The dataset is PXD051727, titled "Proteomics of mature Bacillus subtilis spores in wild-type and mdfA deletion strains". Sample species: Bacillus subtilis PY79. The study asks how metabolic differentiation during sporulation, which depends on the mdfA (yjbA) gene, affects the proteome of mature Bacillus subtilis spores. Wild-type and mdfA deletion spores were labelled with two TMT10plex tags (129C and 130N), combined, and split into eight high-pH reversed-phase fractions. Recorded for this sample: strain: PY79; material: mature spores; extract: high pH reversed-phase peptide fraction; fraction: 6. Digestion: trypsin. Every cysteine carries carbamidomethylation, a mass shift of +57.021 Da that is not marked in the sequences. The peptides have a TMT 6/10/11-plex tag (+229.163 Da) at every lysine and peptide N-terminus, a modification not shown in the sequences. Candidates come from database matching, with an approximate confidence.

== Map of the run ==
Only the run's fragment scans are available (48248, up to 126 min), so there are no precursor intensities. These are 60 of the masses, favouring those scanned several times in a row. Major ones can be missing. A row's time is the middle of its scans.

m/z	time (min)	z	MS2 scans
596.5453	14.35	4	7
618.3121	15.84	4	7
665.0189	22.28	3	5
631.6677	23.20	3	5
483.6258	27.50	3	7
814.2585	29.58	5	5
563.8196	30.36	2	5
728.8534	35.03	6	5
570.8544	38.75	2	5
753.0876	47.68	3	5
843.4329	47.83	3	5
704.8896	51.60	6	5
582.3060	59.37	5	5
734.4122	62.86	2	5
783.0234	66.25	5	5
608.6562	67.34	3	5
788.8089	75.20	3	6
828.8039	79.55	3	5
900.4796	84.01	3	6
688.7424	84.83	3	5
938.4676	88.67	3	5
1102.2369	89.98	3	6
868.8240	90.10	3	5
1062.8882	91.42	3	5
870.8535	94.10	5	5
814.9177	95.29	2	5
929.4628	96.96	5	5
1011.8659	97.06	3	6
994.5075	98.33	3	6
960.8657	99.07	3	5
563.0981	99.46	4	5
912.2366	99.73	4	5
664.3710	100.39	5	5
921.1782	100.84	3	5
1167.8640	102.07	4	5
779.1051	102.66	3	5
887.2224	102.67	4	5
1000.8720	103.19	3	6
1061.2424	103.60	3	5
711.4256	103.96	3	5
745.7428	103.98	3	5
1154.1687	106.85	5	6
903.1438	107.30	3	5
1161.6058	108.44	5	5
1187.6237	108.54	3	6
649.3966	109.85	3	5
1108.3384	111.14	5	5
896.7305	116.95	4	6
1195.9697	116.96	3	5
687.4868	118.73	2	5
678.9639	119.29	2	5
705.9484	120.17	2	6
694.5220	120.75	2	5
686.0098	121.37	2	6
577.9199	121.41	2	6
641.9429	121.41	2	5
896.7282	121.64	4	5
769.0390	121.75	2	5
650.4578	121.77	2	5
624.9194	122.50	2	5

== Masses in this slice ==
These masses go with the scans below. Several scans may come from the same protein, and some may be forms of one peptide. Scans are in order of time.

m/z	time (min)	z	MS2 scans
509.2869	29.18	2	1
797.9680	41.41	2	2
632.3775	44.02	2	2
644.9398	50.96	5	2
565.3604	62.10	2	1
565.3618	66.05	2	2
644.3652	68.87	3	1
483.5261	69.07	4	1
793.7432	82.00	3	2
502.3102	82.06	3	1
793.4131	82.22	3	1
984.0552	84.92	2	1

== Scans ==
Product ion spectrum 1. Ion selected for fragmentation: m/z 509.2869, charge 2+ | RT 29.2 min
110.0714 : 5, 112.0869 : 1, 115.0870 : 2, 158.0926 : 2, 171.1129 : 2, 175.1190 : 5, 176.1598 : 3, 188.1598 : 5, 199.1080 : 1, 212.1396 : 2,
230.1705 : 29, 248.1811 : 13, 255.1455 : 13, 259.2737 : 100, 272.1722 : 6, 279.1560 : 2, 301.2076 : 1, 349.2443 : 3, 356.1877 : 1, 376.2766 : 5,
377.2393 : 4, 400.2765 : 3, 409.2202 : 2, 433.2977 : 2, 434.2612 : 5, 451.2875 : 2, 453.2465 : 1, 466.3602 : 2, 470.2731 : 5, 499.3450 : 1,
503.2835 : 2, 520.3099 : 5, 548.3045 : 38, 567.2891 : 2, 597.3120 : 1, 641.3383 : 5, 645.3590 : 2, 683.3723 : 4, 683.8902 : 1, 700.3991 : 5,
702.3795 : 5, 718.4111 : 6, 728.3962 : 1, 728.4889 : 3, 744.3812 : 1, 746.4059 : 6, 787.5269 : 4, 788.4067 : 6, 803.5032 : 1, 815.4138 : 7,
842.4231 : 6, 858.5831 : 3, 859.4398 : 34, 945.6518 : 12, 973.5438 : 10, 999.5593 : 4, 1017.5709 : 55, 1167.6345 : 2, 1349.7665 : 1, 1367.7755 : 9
Putative IDs:
* FGNPTPR - 99%
Protein: Dihydroorotate dehydrogenase B (NAD(+)), catalytic subunit (pyrD, P25996)
Matched peaks: 112.0869: Imm-R-NH3; 158.0926: y1-NH3; 175.1190: y1; 230.1705: whole tag; 255.1455: y2-NH3; 272.1722: y2; 349.2443: a1; 377.2393: b1; 434.2612: b2; 453.2465: y4-NH3; 470.2731: y4; 520.3099: a3; 548.3045: b3; 567.2891: y5-NH3; 641.3383: y6; 645.3590: b4; 718.4111: a5; 728.3962: b5-H2O; 746.4059: b5; 1017.5709: p

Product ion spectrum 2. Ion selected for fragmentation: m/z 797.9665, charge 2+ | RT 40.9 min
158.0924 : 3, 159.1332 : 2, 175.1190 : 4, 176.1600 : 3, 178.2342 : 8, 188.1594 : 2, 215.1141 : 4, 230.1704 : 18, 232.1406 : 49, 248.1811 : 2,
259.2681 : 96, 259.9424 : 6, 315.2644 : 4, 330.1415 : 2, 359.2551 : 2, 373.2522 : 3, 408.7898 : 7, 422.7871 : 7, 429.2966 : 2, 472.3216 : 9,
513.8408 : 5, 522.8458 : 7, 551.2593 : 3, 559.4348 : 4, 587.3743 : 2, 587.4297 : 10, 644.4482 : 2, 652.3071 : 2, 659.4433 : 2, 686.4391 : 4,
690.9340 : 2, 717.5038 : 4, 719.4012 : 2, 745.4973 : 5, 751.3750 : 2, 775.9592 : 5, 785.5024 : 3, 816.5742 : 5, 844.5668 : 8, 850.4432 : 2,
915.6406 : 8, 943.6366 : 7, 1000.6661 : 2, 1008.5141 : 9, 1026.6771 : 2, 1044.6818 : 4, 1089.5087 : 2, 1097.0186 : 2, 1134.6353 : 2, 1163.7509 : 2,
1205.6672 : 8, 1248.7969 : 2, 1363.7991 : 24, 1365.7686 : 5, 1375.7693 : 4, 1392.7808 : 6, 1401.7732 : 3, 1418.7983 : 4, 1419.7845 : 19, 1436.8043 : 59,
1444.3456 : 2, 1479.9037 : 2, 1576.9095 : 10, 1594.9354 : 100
Putative IDs:
* KGTVVTFGDGR - 99%
Protein: S-adenosylmethionine:tRNA ribosyltransferase-isomerase (queA, O32054)
Matched peaks: 158.0924: y1-NH3; 175.1190: y1; 215.1141: y2-NH3; 230.1704: whole tag; 232.1406: y2; 330.1415: y3-NH3; 472.3216: b5^2+; 513.8408: b6-H2O^2+; 522.8458: b6^2+; 551.2593: y5; 559.4348: a1; 587.3743: b7-H2O^2+; 587.4297: b1; 644.4482: b2; 652.3071: y6; 717.5038: a3; 745.4973: b3; 751.3750: y7; 816.5742: a4; 844.5668: b4; 850.4432: y8; 915.6406: a5; 943.6366: b5; 1008.5141: y10; 1026.6771: b6-H2O; 1044.6818: b6; 1363.7991: b9; 1594.9354: p

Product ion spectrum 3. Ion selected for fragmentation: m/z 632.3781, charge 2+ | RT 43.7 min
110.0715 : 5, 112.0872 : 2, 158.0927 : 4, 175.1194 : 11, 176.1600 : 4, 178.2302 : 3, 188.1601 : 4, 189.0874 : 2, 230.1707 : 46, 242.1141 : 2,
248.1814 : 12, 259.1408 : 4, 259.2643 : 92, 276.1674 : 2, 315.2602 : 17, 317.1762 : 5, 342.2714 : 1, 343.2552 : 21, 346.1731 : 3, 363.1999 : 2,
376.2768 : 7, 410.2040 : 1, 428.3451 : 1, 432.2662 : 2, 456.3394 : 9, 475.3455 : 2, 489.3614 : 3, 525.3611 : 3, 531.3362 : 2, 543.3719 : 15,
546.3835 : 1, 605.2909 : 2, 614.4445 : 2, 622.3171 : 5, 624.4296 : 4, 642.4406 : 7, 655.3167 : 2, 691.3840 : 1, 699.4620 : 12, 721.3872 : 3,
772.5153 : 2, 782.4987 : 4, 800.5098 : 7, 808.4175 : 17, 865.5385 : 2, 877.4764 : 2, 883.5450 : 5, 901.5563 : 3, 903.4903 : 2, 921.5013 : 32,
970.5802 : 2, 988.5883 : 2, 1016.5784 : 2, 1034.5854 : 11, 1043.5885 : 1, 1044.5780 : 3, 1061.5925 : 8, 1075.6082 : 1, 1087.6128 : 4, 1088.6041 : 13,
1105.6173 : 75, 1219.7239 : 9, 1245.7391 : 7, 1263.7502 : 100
Putative IDs:
* IISVGTTSTR - 99%
Protein: S-adenosylmethionine:tRNA ribosyltransferase-isomerase (queA, O32054)
Matched peaks: 112.0872: Imm-R-NH3; 158.0927: y1-NH3; 175.1194: y1; 230.1707: whole tag; 259.1408: y2-NH3; 276.1674: y2; 315.2602: a1; 343.2552: b1; 346.1731: y3-NH3; 363.1999: y3; 428.3451: a2; 456.3394: b2; 525.3611: b3-H2O; 543.3719: b3; 605.2909: y6-NH3; 614.4445: a4; 622.3171: y6; 624.4296: b4-H2O; 642.4406: b4; 699.4620: b5; 721.3872: y7; 772.5153: a6; 782.4987: b6-H2O; 800.5098: b6; 808.4175: y8; 883.5450: b7-H2O; 901.5563: b7; 903.4903: y9-H2O; 921.5013: y9; 970.5802: b8-H2O; 988.5883: b8; 1263.7502: p

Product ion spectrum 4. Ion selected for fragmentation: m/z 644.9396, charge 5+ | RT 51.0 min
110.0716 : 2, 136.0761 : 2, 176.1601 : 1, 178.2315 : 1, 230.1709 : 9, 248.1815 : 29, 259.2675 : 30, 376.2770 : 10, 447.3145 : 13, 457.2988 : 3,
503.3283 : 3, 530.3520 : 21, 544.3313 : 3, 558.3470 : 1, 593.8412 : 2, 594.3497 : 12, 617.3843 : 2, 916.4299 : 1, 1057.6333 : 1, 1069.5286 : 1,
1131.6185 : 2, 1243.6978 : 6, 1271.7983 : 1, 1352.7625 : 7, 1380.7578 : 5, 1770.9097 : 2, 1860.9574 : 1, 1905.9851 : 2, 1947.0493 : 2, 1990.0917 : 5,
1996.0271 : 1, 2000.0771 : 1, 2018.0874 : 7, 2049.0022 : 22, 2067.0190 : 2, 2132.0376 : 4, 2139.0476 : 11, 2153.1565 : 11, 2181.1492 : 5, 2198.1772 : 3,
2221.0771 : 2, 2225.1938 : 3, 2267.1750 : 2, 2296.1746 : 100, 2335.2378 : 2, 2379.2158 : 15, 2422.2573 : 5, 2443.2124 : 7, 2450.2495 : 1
Putative IDs: no peptide assigned

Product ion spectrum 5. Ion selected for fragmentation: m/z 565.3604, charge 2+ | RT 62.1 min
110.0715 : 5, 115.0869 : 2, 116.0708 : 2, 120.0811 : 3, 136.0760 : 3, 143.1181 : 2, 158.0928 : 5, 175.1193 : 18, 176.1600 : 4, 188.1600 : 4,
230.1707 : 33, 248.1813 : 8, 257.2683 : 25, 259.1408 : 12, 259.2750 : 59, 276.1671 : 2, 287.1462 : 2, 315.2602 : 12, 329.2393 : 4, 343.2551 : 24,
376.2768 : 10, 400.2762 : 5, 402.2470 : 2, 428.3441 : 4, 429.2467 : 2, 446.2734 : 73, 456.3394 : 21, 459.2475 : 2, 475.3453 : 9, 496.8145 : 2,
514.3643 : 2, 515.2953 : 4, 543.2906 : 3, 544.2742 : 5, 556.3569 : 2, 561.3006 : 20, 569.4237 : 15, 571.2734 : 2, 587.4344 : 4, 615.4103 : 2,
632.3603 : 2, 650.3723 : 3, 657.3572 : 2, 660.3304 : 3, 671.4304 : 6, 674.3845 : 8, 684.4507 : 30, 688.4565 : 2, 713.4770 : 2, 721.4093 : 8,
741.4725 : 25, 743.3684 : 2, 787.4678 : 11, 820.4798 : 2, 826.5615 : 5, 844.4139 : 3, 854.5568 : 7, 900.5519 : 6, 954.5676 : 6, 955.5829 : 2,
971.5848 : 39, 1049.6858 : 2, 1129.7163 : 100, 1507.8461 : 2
Putative IDs:
* LILN(+0.98)GITR - 99%
Protein: D-alanine aminotransferase (dat, O07597)
Matched peaks: 158.0928: y1-NH3; 175.1193: y1; 230.1707: whole tag; 259.1408: y2-NH3; 276.1671: y2; 315.2602: a1; 343.2551: b1; 428.3441: a2; 429.2467: y4-NH3; 446.2734: y4; 456.3394: b2; 543.2906: y5-H2O; 544.2742: y5-NH3; 556.3569: p-H2O^2+; 561.3006: y5; 569.4237: b3; 657.3572: y6-NH3; 674.3845: y6; 684.4507: b4; 713.4770: a5; 741.4725: b5; 787.4678: y7; 826.5615: a6; 854.5568: b6; 1129.7163: p

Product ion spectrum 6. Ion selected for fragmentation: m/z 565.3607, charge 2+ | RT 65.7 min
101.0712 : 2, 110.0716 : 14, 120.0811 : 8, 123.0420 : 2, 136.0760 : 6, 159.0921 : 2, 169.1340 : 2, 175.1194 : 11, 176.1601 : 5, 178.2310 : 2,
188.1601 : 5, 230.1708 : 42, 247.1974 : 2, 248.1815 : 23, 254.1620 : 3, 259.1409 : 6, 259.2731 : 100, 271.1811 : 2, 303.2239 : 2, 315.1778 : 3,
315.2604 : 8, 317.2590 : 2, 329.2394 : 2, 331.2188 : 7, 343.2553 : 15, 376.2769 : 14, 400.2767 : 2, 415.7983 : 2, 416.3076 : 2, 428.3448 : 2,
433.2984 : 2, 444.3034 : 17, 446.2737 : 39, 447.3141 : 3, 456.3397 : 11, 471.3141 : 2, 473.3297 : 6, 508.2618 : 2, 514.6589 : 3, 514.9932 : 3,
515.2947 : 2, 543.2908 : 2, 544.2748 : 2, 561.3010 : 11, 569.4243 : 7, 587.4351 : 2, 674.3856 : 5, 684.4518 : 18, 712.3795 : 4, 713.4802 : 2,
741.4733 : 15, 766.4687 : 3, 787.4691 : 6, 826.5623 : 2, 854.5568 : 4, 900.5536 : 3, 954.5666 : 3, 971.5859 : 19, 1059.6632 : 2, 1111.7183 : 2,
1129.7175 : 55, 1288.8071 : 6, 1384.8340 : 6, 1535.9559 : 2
Same precursor as scan 5, but 4 min later. Shared peaks include scan 5's b4, b5, b6, y1, y4, y5, y6 and y7.
Putative IDs:
* LILN(+0.98)GITR - 99%
Protein: D-alanine aminotransferase (dat, O07597)
Matched peaks: 175.1194: y1; 230.1708: whole tag; 259.1409: y2-NH3; 315.2604: a1; 343.2553: b1; 428.3448: a2; 446.2737: y4; 456.3397: b2; 543.2908: y5-H2O; 544.2748: y5-NH3; 561.3010: y5; 569.4243: b3; 674.3856: y6; 684.4518: b4; 713.4802: a5; 741.4733: b5; 787.4691: y7; 826.5623: a6; 854.5568: b6; 1129.7175: p

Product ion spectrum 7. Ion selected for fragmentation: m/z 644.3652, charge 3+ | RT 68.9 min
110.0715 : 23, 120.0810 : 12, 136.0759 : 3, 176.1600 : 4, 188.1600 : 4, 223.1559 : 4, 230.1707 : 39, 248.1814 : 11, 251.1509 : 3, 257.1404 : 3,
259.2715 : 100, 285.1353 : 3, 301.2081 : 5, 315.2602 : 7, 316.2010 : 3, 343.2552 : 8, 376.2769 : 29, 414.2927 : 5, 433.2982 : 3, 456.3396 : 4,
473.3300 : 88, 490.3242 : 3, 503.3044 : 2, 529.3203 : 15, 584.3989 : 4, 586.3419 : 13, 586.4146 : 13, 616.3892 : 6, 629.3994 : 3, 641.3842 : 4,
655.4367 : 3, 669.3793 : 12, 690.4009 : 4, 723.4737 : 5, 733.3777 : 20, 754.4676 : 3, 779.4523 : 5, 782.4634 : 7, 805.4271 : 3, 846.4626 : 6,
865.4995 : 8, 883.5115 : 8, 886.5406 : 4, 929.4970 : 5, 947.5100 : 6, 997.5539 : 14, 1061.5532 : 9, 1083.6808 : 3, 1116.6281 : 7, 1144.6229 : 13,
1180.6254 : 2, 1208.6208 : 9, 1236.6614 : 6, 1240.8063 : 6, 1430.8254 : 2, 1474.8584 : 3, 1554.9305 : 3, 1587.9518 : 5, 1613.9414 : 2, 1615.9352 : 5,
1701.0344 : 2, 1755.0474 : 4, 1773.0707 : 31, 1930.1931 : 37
Putative IDs:
* AIDGM(+15.99)ITNFHLPK - 99%
Protein: S-adenosylmethionine:tRNA ribosyltransferase-isomerase (queA, O32054)
Matched peaks: 110.0715: Imm-H; 120.0810: Imm-F; 230.1707: whole tag; 301.2081: b1; 376.2769: y1; 414.2927: b2; 473.3300: y2; 529.3203: b3; 586.3419: b4; 586.4146: y3; 669.3793: b5-CH4SO; 723.4737: y4; 733.3777: b5; 782.4634: b6-CH4SO; 846.4626: b6; 883.5115: b7-CH4SO; 929.4970: b7-H2O; 947.5100: b7; 997.5539: b8-CH4SO; 1061.5532: b8; 1144.6229: b9-CH4SO; 1180.6254: a9; 1208.6208: b9
Likely interfering peptide: IIQALKDQADK/3 at m/z 644.07, with 456.3396: b2; 584.3989: b3; 655.4367: b4; 690.4009: y4; 805.4271: y5; 1240.8063: b7; 1474.8584: y9; 1554.9305: b10; 1587.9518: y10

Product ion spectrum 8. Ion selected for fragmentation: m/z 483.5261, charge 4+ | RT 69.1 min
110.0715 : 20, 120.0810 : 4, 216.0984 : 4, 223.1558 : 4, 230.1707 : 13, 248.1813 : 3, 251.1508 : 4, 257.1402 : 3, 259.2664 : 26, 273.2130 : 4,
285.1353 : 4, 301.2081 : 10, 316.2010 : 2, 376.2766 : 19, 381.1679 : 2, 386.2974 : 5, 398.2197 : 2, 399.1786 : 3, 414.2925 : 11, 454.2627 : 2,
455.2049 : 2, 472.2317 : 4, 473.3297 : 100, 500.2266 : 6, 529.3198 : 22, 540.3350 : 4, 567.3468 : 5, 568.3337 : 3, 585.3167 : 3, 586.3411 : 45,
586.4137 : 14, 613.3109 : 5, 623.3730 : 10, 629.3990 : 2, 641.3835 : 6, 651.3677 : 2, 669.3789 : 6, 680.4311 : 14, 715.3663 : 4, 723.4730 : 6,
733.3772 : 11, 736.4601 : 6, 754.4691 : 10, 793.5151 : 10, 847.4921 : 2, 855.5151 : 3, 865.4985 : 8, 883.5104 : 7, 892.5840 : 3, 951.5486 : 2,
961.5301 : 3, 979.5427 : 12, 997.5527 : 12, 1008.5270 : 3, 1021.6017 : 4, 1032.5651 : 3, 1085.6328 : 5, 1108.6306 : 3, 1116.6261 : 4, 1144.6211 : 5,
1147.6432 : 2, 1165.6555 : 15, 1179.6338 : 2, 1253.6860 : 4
The same neutral mass as scan 7, at another charge and at about the same time. Recurring here: that scan's b2, b3, b4, b5, y1, y2, y3 and y4.
Putative IDs:
* AIDGM(+15.99)ITNFHLPK - 99%
Protein: S-adenosylmethionine:tRNA ribosyltransferase-isomerase (queA, O32054)
Matched peaks: 110.0715: Imm-H; 120.0810: Imm-F; 216.0984: internal TN; 223.1558: internal HL-CO; 230.1707: whole tag; 251.1508: internal HL; 257.1402: internal FH-CO; 273.2130: a1; 285.1353: internal FH; 301.2081: b1; 376.2766: y1; 386.2974: a2; 398.2197: internal FHL; 399.1786: internal NFH; 414.2925: b2; 473.3297: y2; 500.2266: internal TNFH; 529.3198: b3; 568.3337: b4-H2O; 586.3411: b4; 586.4137: y3; 669.3789: b5-CH4SO; 715.3663: b5-H2O; 723.4730: y4; 733.3772: b5; 883.5104: b7-CH4SO; 997.5527: b8-CH4SO; 1085.6328: y7; 1144.6211: b9-CH4SO

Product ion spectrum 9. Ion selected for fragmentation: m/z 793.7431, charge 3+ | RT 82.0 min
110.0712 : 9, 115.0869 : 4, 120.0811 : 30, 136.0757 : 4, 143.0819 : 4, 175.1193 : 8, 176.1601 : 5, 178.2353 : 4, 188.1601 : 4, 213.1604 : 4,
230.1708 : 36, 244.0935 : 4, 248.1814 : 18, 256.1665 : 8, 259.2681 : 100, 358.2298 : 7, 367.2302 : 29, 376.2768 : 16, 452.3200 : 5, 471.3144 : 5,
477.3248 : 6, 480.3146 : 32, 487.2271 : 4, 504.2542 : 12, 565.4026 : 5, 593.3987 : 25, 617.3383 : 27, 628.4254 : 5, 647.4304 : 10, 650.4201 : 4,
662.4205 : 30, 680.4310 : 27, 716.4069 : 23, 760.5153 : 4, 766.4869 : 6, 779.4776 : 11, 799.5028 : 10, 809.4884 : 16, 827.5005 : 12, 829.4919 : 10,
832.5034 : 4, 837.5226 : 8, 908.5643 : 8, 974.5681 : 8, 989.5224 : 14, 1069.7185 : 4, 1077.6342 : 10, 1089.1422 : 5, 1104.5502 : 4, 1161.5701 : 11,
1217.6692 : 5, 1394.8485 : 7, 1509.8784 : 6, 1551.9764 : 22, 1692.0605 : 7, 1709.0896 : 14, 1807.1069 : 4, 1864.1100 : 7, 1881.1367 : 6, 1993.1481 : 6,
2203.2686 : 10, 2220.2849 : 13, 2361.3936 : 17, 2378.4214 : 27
Putative IDs:
* HIISFFNEGDCLVLNNTR selected as M+1 - 99%
Protein: S-adenosylmethionine:tRNA ribosyltransferase-isomerase (queA, O32054)
Matched peaks: 110.0712: Imm-H; 120.0811: Imm-F; 175.1193: y1; 213.1604: internal LV; 230.1708: whole tag; 244.0935: internal NE; 367.2302: b1; 452.3200: a2; 480.3146: b2; 487.2271: y4-NH3; 504.2542: y4; 565.4026: a3; 593.3987: b3; 617.3383: y5; 662.4205: b4-H2O; 680.4310: b4; 716.4069: y6; 799.5028: a5; 809.4884: b5-H2O; 827.5005: b5; 829.4919: y7; 974.5681: b6; 989.5224: y8; 1104.5502: y9; 1161.5701: y10

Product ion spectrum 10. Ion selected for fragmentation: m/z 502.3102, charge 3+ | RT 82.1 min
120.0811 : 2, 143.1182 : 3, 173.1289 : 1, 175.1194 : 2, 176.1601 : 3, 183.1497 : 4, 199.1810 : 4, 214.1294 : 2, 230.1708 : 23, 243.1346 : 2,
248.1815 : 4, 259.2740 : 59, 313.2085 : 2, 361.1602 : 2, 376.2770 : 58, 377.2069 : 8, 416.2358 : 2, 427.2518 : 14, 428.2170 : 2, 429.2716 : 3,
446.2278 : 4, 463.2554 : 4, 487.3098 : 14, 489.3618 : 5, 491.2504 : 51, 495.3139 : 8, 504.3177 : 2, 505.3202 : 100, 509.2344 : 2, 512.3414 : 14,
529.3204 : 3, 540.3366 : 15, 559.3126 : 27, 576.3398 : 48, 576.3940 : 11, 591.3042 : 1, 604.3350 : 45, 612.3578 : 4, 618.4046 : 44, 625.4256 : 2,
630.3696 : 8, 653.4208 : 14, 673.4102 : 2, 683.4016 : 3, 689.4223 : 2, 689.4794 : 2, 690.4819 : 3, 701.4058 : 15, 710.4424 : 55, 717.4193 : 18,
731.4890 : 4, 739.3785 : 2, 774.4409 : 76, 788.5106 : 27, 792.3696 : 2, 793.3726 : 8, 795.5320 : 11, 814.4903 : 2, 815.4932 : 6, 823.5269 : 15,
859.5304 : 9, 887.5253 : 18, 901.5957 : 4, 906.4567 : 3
Putative IDs:
* M(+15.99)NILGLIEK - 99%
Protein: D-alanine aminotransferase (dat, O07597)
Matched peaks: 230.1708: whole tag; 243.1346: internal IE; 376.2770: y1; 377.2069: b1; 427.2518: b2-CH4SO; 463.2554: a2; 487.3098: y2-H2O; 491.2504: b2; 505.3202: y2; 540.3366: b3-CH4SO; 576.3398: a3; 604.3350: b3; 618.4046: y3; 653.4208: b4-CH4SO; 689.4223: a4; 710.4424: b5-CH4SO; 717.4193: b4; 731.4890: y4; 774.4409: b5; 788.5106: y5; 823.5269: b6-CH4SO; 859.5304: a6; 887.5253: b6; 901.5957: y6
Likely interfering peptide: EGLTAIISIK/3 at m/z 501.66, with 416.2358: b2; 489.3618: y2; 529.3204: b3; 576.3940: y3; 630.3696: b4; 689.4794: y4; 701.4058: b5; 814.4903: b6

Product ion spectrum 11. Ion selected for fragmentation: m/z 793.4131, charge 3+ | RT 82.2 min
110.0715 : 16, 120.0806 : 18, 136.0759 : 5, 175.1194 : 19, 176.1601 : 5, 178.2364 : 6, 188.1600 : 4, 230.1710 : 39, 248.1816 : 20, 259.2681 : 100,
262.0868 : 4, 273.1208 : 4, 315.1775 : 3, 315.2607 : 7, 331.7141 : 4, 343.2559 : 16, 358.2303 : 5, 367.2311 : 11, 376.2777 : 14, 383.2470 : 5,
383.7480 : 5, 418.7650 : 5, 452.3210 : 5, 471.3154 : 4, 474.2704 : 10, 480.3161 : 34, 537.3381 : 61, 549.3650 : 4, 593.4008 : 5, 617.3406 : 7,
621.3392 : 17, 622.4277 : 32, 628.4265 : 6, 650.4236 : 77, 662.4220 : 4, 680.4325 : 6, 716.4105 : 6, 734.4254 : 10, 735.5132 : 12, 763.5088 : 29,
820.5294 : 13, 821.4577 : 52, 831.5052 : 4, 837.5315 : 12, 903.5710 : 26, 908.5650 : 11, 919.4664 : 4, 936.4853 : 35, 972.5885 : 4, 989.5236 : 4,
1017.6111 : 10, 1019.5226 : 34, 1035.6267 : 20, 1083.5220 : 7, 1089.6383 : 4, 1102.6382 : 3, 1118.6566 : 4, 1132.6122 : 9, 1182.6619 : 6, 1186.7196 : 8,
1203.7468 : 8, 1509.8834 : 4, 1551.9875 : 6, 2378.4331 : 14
Putative IDs:
* HIISFFNEGDCLVLNNTR - 80%
* none of these - 20%
Protein: S-adenosylmethionine:tRNA ribosyltransferase-isomerase (queA, O32054), if the peptide is right
Matched peaks: 110.0715: Imm-H; 120.0806: Imm-F; 175.1194: y1; 230.1710: whole tag; 331.7141: b4-H2O^2+; 367.2311: b1; 452.3210: a2; 480.3161: b2; 593.4008: b3; 617.3406: y5; 662.4220: b4-H2O; 680.4325: b4; 716.4105: y6; 989.5236: y8

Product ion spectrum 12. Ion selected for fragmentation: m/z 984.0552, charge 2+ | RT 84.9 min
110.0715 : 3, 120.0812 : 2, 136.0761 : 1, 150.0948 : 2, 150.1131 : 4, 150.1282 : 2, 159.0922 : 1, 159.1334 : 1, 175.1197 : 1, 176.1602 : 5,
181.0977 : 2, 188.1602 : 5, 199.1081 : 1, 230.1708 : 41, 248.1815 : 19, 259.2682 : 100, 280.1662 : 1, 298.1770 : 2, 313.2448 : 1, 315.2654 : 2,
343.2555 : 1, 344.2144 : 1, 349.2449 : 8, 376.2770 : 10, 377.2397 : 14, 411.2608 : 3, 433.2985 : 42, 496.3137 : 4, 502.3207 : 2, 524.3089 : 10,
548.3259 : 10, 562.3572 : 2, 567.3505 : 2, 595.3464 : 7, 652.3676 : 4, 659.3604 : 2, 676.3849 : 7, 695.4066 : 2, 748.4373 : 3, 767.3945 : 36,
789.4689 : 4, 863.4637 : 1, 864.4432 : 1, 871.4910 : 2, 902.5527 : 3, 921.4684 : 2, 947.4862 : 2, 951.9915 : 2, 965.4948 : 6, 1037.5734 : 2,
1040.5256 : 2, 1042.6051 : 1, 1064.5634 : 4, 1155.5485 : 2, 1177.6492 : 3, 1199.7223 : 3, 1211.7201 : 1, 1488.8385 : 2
Putative IDs:
* FFAGDPTVLIQN(+0.98)GK selected as M+1 - 90%
Protein: UPF0702 transmembrane protein YdfS (ydfS, P96697)
Matched peaks: 120.0812: Imm-F; 181.0977: internal PT-H2O; 199.1081: internal PT; 230.1708: whole tag; 280.1662: internal PTV-H2O; 298.1770: internal PTV; 349.2449: a1; 376.2770: y1; 377.2397: b1; 411.2608: internal PTVL; 433.2985: y2; 496.3137: a2; 524.3089: b2; 548.3259: y3; 567.3505: a3; 595.3464: b3; 652.3676: b4; 659.3604: y4-NH3; 676.3849: y4; 767.3945: b5; 789.4689: y5; 864.4432: b6; 902.5527: y6; 947.4862: b7-H2O; 965.4948: b7; 1064.5634: b8; 1177.6492: b9; 1199.7223: y9

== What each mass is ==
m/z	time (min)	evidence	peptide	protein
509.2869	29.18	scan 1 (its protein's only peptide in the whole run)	FGNPTPR	pyrD (rests on one peptide)
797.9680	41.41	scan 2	KGTVVTFGDGR	queA
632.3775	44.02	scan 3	IISVGTTSTR	queA
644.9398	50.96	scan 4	not assigned	-
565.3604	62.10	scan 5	LILN(+0.98)GITR	dat
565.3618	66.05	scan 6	LILN(+0.98)GITR	dat
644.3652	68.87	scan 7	AIDGM(+15.99)ITNFHLPK	queA
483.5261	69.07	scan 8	AIDGM(+15.99)ITNFHLPK	queA
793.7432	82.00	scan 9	HIISFFNEGDCLVLNNTR selected as M+1	queA
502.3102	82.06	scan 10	M(+15.99)NILGLIEK	dat
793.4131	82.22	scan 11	HIISFFNEGDCLVLNNTR (uncertain)	queA, if the peptide is right
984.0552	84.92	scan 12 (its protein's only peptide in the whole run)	FFAGDPTVLIQN(+0.98)GK selected as M+1	ydfS (rests on one peptide)

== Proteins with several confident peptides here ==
- Scans 2, 3, 7, 8 and 9: 4 peptides of S-adenosylmethionine:tRNA ribosyltransferase-isomerase (queA, O32054). These scans cover residues 45-62, 104-114, 249-258 and 290-302 of its 342 residues. Scan 11 may belong here too.
- Scans 5, 6 and 10: 2 peptides of D-alanine aminotransferase (dat, O07597). These scans cover residues 198-214 of its 282 residues.